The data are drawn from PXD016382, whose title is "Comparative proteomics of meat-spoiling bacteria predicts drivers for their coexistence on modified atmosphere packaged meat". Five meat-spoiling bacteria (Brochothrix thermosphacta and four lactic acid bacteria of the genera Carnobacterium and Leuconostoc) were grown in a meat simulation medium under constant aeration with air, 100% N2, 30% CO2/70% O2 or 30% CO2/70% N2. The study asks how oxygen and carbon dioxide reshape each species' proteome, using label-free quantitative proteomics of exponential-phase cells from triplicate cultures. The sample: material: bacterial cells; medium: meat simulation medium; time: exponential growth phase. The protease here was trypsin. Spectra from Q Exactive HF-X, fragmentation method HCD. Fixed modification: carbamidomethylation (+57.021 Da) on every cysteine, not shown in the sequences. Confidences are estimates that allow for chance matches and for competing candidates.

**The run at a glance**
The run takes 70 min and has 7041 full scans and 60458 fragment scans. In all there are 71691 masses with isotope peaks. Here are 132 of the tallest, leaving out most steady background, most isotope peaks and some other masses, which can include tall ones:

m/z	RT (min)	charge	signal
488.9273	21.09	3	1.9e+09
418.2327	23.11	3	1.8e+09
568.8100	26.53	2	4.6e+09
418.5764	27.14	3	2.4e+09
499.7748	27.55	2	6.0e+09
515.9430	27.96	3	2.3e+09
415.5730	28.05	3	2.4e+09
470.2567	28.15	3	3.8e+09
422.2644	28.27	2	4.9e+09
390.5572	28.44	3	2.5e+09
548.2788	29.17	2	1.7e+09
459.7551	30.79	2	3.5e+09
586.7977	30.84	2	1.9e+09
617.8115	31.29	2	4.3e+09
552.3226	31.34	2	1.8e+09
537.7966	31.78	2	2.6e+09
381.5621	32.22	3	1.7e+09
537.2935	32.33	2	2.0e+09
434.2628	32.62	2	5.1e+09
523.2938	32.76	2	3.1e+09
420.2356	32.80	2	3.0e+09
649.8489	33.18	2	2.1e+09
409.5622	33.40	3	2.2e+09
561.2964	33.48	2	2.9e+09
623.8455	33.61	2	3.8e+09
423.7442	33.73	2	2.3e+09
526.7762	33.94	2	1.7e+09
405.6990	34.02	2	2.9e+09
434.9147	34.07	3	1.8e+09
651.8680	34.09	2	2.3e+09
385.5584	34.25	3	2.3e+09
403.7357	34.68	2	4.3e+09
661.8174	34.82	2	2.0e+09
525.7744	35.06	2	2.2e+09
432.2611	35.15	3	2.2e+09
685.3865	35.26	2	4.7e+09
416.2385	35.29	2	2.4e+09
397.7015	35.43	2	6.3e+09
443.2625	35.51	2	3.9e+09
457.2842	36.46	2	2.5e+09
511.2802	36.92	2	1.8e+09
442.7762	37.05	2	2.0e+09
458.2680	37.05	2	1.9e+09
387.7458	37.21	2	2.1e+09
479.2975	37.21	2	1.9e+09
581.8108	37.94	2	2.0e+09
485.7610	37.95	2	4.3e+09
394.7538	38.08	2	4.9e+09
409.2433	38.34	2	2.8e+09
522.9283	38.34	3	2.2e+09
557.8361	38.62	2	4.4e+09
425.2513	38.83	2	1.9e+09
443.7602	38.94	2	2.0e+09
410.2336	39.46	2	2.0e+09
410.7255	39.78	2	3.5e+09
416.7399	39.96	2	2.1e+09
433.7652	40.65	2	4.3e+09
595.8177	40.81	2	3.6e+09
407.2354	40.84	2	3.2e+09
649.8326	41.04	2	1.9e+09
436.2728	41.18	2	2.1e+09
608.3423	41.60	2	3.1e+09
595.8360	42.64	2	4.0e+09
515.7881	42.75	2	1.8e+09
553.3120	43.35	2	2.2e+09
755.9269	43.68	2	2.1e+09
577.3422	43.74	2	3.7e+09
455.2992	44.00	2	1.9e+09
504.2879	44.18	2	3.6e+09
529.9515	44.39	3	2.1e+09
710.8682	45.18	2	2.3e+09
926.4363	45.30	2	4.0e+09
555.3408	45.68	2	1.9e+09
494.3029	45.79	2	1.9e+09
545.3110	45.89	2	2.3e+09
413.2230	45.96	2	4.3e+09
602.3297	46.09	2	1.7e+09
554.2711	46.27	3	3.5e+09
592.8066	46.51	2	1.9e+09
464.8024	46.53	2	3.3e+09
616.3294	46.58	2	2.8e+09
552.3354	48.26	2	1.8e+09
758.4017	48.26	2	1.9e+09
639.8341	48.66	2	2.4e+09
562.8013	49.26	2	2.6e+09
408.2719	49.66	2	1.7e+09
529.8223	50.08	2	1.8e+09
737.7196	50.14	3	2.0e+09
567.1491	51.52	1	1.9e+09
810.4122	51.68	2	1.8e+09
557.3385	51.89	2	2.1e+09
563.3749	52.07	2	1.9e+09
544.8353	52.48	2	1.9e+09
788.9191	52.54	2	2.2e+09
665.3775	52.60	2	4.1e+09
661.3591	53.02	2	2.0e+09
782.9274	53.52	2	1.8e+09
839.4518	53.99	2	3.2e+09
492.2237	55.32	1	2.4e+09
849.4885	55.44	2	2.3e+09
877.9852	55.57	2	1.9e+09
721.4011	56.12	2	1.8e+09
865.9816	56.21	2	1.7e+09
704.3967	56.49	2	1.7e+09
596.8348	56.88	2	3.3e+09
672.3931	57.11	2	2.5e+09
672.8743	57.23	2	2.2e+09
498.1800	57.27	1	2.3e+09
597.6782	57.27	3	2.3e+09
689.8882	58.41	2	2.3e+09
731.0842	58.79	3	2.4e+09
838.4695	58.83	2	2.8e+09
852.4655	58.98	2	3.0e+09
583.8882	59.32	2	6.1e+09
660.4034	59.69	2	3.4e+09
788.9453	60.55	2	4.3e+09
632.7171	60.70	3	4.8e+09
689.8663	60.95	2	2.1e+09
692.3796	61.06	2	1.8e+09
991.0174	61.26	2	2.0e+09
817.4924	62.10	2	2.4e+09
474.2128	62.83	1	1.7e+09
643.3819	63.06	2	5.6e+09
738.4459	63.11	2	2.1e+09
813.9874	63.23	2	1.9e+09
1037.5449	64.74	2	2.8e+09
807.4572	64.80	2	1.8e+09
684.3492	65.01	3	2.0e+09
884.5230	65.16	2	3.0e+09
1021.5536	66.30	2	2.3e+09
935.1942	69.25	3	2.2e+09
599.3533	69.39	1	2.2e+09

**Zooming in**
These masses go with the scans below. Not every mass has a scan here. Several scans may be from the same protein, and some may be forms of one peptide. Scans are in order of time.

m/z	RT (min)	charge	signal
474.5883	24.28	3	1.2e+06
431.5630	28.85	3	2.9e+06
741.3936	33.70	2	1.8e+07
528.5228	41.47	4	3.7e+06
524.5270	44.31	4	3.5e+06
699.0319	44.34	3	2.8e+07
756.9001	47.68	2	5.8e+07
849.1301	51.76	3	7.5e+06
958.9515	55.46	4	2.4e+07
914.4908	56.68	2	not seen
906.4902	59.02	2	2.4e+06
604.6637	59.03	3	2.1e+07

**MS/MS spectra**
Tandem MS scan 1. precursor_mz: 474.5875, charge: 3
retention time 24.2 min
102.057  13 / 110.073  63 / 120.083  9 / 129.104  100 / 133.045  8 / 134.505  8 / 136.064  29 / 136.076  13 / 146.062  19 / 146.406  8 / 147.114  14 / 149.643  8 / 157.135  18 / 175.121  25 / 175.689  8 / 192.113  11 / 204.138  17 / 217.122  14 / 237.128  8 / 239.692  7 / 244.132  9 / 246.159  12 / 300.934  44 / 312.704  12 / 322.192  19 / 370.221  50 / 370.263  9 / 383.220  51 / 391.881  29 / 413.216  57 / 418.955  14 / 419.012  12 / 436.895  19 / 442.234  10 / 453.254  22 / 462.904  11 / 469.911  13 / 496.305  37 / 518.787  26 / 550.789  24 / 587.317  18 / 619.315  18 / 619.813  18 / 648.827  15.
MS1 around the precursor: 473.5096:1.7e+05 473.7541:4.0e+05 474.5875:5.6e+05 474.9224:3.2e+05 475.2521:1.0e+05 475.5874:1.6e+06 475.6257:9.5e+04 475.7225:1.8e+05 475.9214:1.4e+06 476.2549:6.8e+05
Fragment annotation:
y(1) 175.12
y(2) 246.16
y(3) 383.22
y(3)²⁺ 192.11
y(4) 496.31
y(5)²⁺ 312.70
y(6)²⁺ 370.22
y(9)²⁺ 550.79
y(10)²⁺ 619.32
y(10)³⁺ 413.22
y(11)³⁺ 436.90
b(3) 322.19
y(9)-CH4SO²⁺ 518.79
y(10)-CH4SO²⁺ 587.32
a(2) 157.14
precursor-CH4SO³⁺ 453.25
imm(H) 110.07
y(10)²⁺+i 619.81
Proposed sequence: LAHM(+15.99)VDDKIHAR
P(correct): 50%
Also possible: LAHM(+15.99)VDDKLHAR 50%
The I/L forms fit the peaks equally well.
Protein: DNA-directed RNA polymerase subunit beta (rpoB, A0A1D2JV75)

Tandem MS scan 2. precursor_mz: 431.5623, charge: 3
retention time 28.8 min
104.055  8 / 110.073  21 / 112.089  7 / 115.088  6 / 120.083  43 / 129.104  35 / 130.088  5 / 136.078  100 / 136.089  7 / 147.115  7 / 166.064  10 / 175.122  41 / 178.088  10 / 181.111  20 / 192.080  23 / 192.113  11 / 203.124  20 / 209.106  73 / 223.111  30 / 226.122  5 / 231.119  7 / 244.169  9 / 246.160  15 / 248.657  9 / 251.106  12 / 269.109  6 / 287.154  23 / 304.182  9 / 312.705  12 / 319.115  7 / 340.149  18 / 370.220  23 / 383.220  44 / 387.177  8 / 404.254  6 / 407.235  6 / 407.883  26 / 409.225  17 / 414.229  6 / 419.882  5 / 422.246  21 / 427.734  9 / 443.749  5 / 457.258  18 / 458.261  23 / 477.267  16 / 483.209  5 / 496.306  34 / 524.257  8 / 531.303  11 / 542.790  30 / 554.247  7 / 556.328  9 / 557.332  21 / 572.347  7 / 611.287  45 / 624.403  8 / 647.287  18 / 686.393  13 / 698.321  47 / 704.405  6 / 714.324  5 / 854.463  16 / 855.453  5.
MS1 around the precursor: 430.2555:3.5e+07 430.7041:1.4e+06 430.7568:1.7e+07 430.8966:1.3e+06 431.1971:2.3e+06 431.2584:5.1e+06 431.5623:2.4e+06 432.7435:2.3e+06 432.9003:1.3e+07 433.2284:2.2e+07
Fragment annotation:
y(1) 175.12
y(2) 246.16
y(3) 383.22
y(3)²⁺ 192.11
y(4) 496.31
y(4)²⁺ 248.66
y(5) 624.40
y(5)²⁺ 312.71
y(6)²⁺ 370.22
y(7) 854.46
y(7)²⁺ 427.73
y(8)²⁺ 477.27
y(9)²⁺ 542.79
y(10)³⁺ 407.88
b(2) 209.11
b(3) 340.15
b(5) 554.25
a(2) 181.11
internal HMVD 483.21
imm(M) 104.06
imm(H) 110.07
imm(R-NH3) 112.09
Proposed sequence: AHMVDDKLHAR
P(correct): 70%
Also possible: AHMVDDKIHAR 30%
The I/L forms fit the peaks equally well.
Protein: DNA-directed RNA polymerase subunit beta (rpoB, A0A1D2JV75)

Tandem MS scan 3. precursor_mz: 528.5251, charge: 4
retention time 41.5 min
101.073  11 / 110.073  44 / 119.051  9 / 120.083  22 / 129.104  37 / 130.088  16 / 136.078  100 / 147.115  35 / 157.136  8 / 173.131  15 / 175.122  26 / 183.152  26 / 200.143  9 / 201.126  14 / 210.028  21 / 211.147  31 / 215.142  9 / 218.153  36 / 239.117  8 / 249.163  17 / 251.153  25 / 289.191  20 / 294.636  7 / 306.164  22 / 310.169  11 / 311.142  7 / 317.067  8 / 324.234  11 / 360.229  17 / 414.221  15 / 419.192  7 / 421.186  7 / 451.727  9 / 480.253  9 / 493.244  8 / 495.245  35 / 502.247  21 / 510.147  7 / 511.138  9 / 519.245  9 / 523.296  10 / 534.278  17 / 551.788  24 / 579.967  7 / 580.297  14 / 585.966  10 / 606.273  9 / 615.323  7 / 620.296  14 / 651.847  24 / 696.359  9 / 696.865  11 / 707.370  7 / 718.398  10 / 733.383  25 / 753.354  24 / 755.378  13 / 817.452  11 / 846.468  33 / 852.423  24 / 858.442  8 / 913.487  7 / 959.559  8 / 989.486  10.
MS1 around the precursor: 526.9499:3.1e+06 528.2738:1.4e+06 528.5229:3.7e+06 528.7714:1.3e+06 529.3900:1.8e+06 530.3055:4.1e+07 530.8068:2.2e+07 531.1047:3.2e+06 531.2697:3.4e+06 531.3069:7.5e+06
Fragment annotation:
y(1) 147.12
y(4)²⁺ 251.15
y(7) 817.45
y(12)²⁺ 696.87
b(2)²⁺ 136.08
b(4) 519.25
b(5) 606.27
b(15)³⁺ 580.30
y(1)-H2O 129.10
y(1)-NH3 130.09
b(5)-H2O²⁺ 294.64
imm(F) 120.08
Proposed sequence: RNM(+15.99)TSLDFAEITTNKPEK
P(correct): 90%
Protein: Large ribosomal subunit protein uL2 (rplB, A0A1D2JV97)

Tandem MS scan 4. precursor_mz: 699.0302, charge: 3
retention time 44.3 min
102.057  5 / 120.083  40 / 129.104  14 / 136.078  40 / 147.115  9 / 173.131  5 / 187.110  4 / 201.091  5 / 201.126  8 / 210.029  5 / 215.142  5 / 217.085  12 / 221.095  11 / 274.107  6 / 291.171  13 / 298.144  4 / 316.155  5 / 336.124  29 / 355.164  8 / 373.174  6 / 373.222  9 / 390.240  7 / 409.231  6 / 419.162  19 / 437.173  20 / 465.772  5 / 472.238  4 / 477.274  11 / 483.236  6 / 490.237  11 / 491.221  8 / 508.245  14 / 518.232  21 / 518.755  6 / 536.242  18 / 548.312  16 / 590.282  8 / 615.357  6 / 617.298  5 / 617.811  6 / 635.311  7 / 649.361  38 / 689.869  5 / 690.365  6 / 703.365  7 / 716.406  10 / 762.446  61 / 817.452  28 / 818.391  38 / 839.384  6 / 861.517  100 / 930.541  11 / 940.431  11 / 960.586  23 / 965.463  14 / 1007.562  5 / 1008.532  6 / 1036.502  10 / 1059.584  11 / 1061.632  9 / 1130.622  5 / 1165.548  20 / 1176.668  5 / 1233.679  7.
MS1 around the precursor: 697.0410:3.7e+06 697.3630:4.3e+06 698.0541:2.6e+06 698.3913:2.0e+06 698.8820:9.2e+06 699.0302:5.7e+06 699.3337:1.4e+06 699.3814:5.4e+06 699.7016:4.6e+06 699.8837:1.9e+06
Compared with scan 3, the neutral mass is about 16.00 Da lighter. Recurring here: scan 3's y(1) and y(7). Moved by the same mass: that scan's b(5) to 590.28.
Fragment annotation:
y(1) 147.12
y(3)²⁺ 187.11
y(5) 615.36
y(6) 716.41
y(7) 817.45
y(7)²⁺ 409.23
y(8) 930.54
y(8)²⁺ 465.77
y(9) 1059.58
y(10) 1130.62
b(5) 590.28
b(6) 703.37
b(7) 818.39
b(8) 965.46
b(8)²⁺ 483.24
b(9) 1036.50
b(9)²⁺ 518.76
b(10) 1165.55
y(1)-H2O 129.10
internal SLD-H2O 298.14
internal SLD 316.16
imm(E) 102.06
imm(F) 120.08
Proposed sequence: RNMTSLDFAEITTNKPEK
P(correct): 99%
Protein: Large ribosomal subunit protein uL2 (rplB, A0A1D2JV97)
Probable second peptide in the scan: YGDTVVLTASVGSK/2 at m/z 698.88, with b(2) 221.10, y(3) 291.17, b(3) 336.12, y(4) 390.24, b(4) 437.17, y(5) 477.27, b(5) 536.24, y(6) 548.31, b(6) 635.31, y(7) 649.36, y(8) 762.45, y(9) 861.52, y(10) 960.59, y(11) 1061.63, y(12) 1176.67, y(13) 1233.68

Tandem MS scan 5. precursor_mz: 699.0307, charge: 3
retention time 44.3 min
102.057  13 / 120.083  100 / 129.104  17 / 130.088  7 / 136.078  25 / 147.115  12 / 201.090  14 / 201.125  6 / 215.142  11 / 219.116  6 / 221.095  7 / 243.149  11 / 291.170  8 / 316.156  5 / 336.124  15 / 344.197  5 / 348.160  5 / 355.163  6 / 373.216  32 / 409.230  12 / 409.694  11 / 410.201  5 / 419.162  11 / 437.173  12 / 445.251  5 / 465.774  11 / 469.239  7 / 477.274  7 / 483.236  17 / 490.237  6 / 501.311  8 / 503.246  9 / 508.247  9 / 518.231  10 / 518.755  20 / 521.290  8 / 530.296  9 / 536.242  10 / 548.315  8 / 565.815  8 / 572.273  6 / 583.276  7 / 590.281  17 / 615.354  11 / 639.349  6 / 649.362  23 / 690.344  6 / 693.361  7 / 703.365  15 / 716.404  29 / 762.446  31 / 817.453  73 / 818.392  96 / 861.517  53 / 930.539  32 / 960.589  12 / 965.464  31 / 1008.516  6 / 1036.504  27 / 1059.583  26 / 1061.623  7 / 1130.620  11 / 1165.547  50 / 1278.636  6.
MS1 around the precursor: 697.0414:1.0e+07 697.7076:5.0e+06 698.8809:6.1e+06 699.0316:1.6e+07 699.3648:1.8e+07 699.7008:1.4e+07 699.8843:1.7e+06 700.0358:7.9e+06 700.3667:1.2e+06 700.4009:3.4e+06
The same precursor as scan 4 and at about the same time. Shared peaks include that scan's y(5), y(6), y(7), y(7)²⁺, y(8), y(8)²⁺, y(9) and y(10).
Fragment annotation:
y(1) 147.12
y(3) 373.22
y(4) 501.31
y(5) 615.35
y(6) 716.40
y(7) 817.45
y(7)²⁺ 409.23
y(8) 930.54
y(8)²⁺ 465.77
y(9) 1059.58
y(9)²⁺ 530.30
y(10) 1130.62
y(10)²⁺ 565.82
y(11)²⁺ 639.35
b(4) 503.25
b(5) 590.28
b(6) 703.37
b(7) 818.39
b(8) 965.46
b(8)²⁺ 483.24
b(9) 1036.50
b(9)²⁺ 518.76
b(10) 1165.55
b(10)²⁺ 583.28
b(11) 1278.64
b(12)²⁺ 690.34
y(1)-H2O 129.10
y(1)-NH3 130.09
y(9)-H2O²⁺ 521.29
b(5)-H2O 572.27
precursor-NH3³⁺ 693.36
internal AE 201.09
internal SL 201.13
internal IT 215.14
internal FA 219.12
internal NK 243.15
internal SLD 316.16
internal TNK 344.20
internal FAE 348.16
imm(E) 102.06
imm(F) 120.08
Proposed sequence: RNMTSLDFAEITTNKPEK
P(correct): 99%
Protein: Large ribosomal subunit protein uL2 (rplB, A0A1D2JV97)
Probable second peptide in the scan: YGDTVVLTASVGSK/2 at m/z 698.88, with b(2) 221.10, y(3) 291.17, b(3) 336.12, b(4) 437.17, y(5) 477.27, b(5) 536.24, y(6) 548.32, y(7) 649.36, y(8) 762.45, y(9) 861.52, y(10) 960.59

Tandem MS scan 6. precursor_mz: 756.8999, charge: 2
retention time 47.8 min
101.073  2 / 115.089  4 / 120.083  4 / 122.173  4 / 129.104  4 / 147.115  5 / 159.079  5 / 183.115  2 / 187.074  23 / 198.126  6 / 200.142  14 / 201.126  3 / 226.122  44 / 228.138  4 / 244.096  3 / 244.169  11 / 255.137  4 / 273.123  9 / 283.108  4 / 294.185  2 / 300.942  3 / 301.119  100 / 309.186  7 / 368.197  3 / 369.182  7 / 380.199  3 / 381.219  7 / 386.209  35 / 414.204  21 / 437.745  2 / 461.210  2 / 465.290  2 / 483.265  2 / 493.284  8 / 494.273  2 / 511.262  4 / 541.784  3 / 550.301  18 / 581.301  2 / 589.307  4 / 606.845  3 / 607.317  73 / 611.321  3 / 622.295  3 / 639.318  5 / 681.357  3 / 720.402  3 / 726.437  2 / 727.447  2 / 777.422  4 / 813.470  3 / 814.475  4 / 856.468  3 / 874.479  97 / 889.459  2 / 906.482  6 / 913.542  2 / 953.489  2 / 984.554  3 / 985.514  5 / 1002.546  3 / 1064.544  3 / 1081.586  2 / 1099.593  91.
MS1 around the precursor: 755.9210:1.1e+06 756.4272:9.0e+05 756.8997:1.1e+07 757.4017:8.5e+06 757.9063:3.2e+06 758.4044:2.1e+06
Fragment annotation:
y(1) 147.12
y(2) 294.19
y(3) 381.22
y(5) 607.32
y(6) 720.40
y(7) 777.42
y(8) 874.48
y(8)²⁺ 437.75
y(9) 1002.55
y(10) 1099.59
y(10)²⁺ 550.30
y(11)²⁺ 606.85
b(2) 187.07
b(3) 301.12
b(4) 414.20
b(5) 511.26
b(6) 639.32
b(9) 906.48
y(1)-H2O 129.10
y(5)-H2O 589.31
y(8)-H2O 856.47
y(10)-H2O 1081.59
y(10)-NH3²⁺ 541.78
b(3)-H2O 283.11
b(6)-NH3 622.30
b(9)-NH3 889.46
a(2) 159.08
a(3) 273.12
a(4) 386.21
a(5) 483.27
a(6) 611.32
internal PQ-CO 198.13
internal NL-CO 200.14
internal PQ 226.12
internal NL 228.14
internal EN 244.10
internal PQPG 380.20
internal PESF 461.21
internal PQPGI 493.28
internal PGIPES 581.30
imm(Q) 101.07
imm(F) 120.08
Proposed sequence: GENLPQPGIPESFK
P(correct): 99%
Protein: DNA-directed RNA polymerase subunit beta (rpoB, A0A1D2JV75)

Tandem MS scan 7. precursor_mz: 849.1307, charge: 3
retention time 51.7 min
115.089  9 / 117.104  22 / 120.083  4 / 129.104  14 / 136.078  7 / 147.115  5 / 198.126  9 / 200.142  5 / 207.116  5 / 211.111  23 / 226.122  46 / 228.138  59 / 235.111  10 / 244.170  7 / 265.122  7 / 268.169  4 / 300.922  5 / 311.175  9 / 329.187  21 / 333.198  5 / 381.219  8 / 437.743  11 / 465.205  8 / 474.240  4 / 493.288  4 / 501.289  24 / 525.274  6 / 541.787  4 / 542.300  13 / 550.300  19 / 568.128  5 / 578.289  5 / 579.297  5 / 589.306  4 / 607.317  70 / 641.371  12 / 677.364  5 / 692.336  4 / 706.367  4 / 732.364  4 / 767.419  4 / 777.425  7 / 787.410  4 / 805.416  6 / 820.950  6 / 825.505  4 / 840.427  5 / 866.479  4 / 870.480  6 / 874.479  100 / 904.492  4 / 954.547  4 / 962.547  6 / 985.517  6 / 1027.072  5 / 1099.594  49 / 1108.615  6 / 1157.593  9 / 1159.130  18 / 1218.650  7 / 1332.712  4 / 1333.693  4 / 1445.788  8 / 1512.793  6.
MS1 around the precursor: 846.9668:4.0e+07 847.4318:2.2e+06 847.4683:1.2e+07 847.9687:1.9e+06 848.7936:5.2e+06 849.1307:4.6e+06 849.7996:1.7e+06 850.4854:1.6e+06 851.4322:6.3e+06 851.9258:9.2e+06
Fragment annotation:
y(1) 147.12
y(3) 381.22
y(5) 607.32
y(7) 777.43
y(8) 874.48
y(8)²⁺ 437.74
y(10) 1099.59
y(10)²⁺ 550.30
y(14) 1512.79
y(15)²⁺ 820.95
y(16)²⁺ 870.48
y(18)²⁺ 962.55
y(19)²⁺ 1027.07
y(21)²⁺ 1159.13
b(2) 228.14
b(3) 329.19
b(6) 692.34
b(7) 805.42
b(8) 904.49
b(11) 1218.65
b(13) 1445.79
y(1)-H2O 129.10
y(5)-H2O 589.31
y(9)-NH3 985.52
y(10)-NH3²⁺ 541.79
b(2)-NH3 211.11
b(3)-H2O 311.18
b(4)-H2O 474.24
b(7)-H2O 787.41
a(2) 200.14
internal PQ-CO 198.13
internal SF-CO 207.12
internal PQ 226.12
internal SF 235.11
internal TY 265.12
internal PGI 268.17
internal TYEA 465.21
internal PQPGI 493.29
imm(F) 120.08
imm(Y) 136.08
Proposed sequence: VQTYEAIVKGENLPQPGIPESFK via the M+1 peak
P(correct): 99%
Protein: DNA-directed RNA polymerase subunit beta (rpoB, A0A1D2JV75)

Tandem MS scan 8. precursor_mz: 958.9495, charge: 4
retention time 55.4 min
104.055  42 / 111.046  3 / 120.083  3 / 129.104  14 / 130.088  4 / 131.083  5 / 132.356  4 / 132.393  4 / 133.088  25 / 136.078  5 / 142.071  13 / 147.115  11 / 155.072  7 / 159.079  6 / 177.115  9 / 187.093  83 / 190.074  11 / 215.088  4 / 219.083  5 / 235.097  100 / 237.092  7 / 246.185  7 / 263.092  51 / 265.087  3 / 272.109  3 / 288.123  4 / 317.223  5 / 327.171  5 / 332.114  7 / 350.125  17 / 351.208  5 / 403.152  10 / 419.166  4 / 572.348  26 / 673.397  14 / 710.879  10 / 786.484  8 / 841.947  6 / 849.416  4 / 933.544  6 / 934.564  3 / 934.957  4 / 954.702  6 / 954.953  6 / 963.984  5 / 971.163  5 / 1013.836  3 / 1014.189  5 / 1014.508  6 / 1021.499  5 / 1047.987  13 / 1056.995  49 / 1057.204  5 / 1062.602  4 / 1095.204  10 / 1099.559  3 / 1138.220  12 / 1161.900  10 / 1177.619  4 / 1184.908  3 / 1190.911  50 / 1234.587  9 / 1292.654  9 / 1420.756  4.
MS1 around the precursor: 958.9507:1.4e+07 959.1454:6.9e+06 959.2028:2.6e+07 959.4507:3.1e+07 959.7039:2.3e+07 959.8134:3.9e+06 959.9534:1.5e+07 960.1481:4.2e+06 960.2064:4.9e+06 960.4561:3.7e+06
Fragment annotation:
y(1) 147.12
y(2) 246.19
y(3) 317.22
y(6) 572.35
y(7) 673.40
y(8) 786.48
y(10) 1062.60
y(11) 1177.62
y(12) 1292.65
y(13) 1420.76
y(13)²⁺ 710.88
y(15)²⁺ 841.95
y(17)²⁺ 963.98
y(18)²⁺ 1021.50
y(26)³⁺ 1013.84
y(28)³⁺ 1095.20
y(29)³⁺ 1138.22
y(30)³⁺ 1161.90
y(31)³⁺ 1190.91
y(32)³⁺ 1234.59
b(2) 263.09
b(3) 350.13
y(1)-H2O 129.10
y(1)-NH3 130.09
b(3)-H2O 332.11
b(4)-H2O 403.15
a(2) 235.10
precursor-NH3⁴⁺ 954.70
internal SA-CO 131.08
internal SA 159.08
internal MS 219.08
internal SAE 288.12
internal PSAA 327.17
internal MSAE 419.17
imm(M) 104.06
imm(F) 120.08
imm(Y) 136.08
precursor-NH3⁴⁺+i 954.95
Proposed sequence: MMSAEDEEIELRELDDEDYVKDDEFLTPSAAVK
P(correct): 99%
Protein: DNA-directed RNA polymerase subunit beta (rpoB, A0A1D2JV75)

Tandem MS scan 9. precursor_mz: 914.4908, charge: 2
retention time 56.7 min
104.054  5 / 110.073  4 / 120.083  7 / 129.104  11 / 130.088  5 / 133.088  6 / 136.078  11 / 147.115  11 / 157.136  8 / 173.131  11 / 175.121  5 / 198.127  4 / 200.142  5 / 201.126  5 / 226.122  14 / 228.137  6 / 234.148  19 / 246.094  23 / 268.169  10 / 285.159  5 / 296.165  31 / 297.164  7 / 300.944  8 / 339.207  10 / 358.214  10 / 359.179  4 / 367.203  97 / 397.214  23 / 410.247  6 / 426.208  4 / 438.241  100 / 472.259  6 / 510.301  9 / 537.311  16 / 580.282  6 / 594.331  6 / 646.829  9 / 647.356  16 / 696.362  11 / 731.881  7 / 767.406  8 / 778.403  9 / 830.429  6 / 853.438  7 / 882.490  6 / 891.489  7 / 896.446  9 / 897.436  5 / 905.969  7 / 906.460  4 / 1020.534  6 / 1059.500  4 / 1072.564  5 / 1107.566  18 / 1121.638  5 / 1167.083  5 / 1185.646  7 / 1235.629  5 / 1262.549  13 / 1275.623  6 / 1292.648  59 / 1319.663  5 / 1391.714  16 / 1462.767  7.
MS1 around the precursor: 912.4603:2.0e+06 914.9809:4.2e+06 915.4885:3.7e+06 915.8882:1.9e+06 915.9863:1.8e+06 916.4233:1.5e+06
Fragment annotation:
y(1) 147.12
y(2) 234.15
y(6) 580.28
y(8) 830.43
y(9)²⁺ 472.26
y(10) 1072.56
y(11) 1185.65
b(2) 246.09
b(3) 359.18
y(1)-H2O 129.10
y(1)-NH3 130.09
y(4)-H2O 358.21
precursor-CH4SO²⁺ 882.49
precursor-NH3²⁺ 905.97
imm(M) 104.05
imm(H) 110.07
Proposed sequence: MNIGQVLELHLGM(+15.99)AASK
P(correct): 90%
Protein: DNA-directed RNA polymerase subunit beta (rpoB, A0A1D2JV75)

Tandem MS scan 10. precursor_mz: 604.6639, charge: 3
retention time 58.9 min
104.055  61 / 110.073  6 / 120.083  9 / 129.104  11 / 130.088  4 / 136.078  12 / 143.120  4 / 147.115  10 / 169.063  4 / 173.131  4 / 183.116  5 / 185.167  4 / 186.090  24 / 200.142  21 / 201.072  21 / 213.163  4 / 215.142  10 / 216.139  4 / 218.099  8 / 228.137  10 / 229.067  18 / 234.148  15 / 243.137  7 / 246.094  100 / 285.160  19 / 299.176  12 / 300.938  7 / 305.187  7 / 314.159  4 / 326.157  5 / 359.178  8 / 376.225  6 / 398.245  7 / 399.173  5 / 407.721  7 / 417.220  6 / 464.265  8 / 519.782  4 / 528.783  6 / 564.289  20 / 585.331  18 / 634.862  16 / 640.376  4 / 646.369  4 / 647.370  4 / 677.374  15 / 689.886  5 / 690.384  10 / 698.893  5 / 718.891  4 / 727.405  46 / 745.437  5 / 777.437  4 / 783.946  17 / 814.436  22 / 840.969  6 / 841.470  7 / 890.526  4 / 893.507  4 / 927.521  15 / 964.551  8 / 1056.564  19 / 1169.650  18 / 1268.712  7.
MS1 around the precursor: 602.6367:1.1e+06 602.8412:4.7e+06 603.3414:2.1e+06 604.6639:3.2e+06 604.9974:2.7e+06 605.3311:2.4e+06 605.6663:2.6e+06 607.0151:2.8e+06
Compared with scan 9, the neutral mass is about 16.00 Da lighter. The peaks in common include that scan's b(2), b(3), y(1) and y(2). Moved by the same mass, divided by the ion's charge: that scan's y(6) to 564.29, y(8) to 814.44, y(9)²⁺ to 464.27, y(10) to 1056.56, y(11) to 1169.65.
Fragment annotation:
y(1) 147.12
y(2) 234.15
y(3) 305.19
y(4) 376.23
y(6) 564.29
y(7) 677.37
y(8) 814.44
y(8)²⁺ 407.72
y(9) 927.52
y(9)²⁺ 464.27
y(10) 1056.56
y(10)²⁺ 528.78
y(11) 1169.65
y(11)²⁺ 585.33
y(12) 1268.71
y(12)²⁺ 634.86
y(13)²⁺ 698.89
y(14)²⁺ 727.41
y(15)²⁺ 783.95
y(16)²⁺ 840.97
b(2) 246.09
b(3) 359.18
y(1)-H2O 129.10
y(1)-NH3 130.09
y(2)-H2O 216.14
y(10)-H2O²⁺ 519.78
y(13)-H2O²⁺ 689.89
y(13)-NH3²⁺ 690.38
y(14)-NH3²⁺ 718.89
b(2)-NH3 229.07
b(4)-NH3 399.17
a(2) 218.10
internal VL-CO 185.17
internal GQ 186.09
internal NI-CO 200.14
internal VL 213.16
internal LE-CO 215.14
internal NI 228.14
internal LE 243.14
internal NIG 285.16
internal IGQ 299.18
internal IGQV 398.25
imm(M) 104.06
imm(H) 110.07
y(16)²⁺+i 841.47
Proposed sequence: MNIGQVLELHLGMAASK
P(correct): 99%
Protein: DNA-directed RNA polymerase subunit beta (rpoB, A0A1D2JV75)

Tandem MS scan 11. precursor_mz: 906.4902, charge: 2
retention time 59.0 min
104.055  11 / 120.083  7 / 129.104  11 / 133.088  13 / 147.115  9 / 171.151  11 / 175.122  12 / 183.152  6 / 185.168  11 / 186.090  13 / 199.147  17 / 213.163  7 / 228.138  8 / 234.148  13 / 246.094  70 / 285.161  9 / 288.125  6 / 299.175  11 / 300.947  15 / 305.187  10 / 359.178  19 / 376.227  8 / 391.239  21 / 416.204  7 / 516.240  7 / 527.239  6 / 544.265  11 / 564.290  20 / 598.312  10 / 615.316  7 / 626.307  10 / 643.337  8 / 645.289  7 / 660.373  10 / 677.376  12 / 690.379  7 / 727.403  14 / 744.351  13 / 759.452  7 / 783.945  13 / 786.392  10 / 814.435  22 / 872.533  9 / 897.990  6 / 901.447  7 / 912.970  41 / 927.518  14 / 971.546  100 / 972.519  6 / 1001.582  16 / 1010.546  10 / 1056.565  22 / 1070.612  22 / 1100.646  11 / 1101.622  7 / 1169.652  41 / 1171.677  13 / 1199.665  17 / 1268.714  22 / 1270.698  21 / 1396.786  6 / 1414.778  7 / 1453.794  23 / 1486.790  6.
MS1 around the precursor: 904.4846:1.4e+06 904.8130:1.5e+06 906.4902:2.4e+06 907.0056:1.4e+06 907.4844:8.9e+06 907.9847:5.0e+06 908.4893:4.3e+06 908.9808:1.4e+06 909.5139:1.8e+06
The same neutral mass as scan 10, in a different charge state and at about the same time. Shared peaks include scan 10's y(7), y(8), y(9), y(10), y(11), y(12), y(14)²⁺ and y(15)²⁺.
Fragment annotation:
y(1) 147.12
y(2) 234.15
y(3) 305.19
y(4) 376.23
y(6) 564.29
y(7) 677.38
y(8) 814.44
y(9) 927.52
y(10) 1056.57
y(11) 1169.65
y(12) 1268.71
y(13) 1396.79
y(14) 1453.79
y(14)²⁺ 727.40
y(15)²⁺ 783.95
b(2) 246.09
b(3) 359.18
b(4) 416.20
b(5) 544.27
b(6) 643.34
y(1)-H2O 129.10
y(13)-NH3²⁺ 690.38
b(5)-NH3 527.24
b(6)-NH3 626.31
precursor-NH3²⁺ 897.99
internal NIG 285.16
internal IGQ 299.18
imm(M) 104.06
Proposed sequence: MNIGQVLELHLGMAASK
P(correct): 99%
Protein: DNA-directed RNA polymerase subunit beta (rpoB, A0A1D2JV75)
Probable second peptide in the scan: VIGQNEAVELVSDAVIR/2 at m/z 906.51, with y(1) 175.12, b(2) 213.16, y(6) 660.37, y(8) 872.53, y(9) 1001.58, y(10) 1100.65, y(11) 1171.68, y(13) 1414.78

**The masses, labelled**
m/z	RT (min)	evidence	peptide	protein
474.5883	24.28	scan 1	LAHM(+15.99)VDDKIHAR (I or L uncertain)	rpoB
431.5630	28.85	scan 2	AHMVDDKLHAR (I or L uncertain)	rpoB
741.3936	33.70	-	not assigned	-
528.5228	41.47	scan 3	RNM(+15.99)TSLDFAEITTNKPEK	rplB
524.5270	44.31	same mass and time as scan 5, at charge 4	RNMTSLDFAEITTNKPEK	rplB
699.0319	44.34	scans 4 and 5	RNMTSLDFAEITTNKPEK	rplB
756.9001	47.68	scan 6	GENLPQPGIPESFK	rpoB
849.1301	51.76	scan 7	VQTYEAIVKGENLPQPGIPESFK via the M+1 peak	rpoB
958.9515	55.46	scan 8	MMSAEDEEIELRELDDEDYVKDDEFLTPSAAVK	rpoB
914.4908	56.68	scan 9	MNIGQVLELHLGM(+15.99)AASK	rpoB
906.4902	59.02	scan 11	MNIGQVLELHLGMAASK	rpoB
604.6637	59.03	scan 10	MNIGQVLELHLGMAASK	rpoB

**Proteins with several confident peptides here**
- Scans 1, 2, 6, 7, 8, 9, 10 and 11: 6 peptides of DNA-directed RNA polymerase subunit beta (rpoB, A0A1D2JV75). These scans cover residues 964-980, 1038-1049, 1105-1127 and 1142-1174 of its 1186 residues.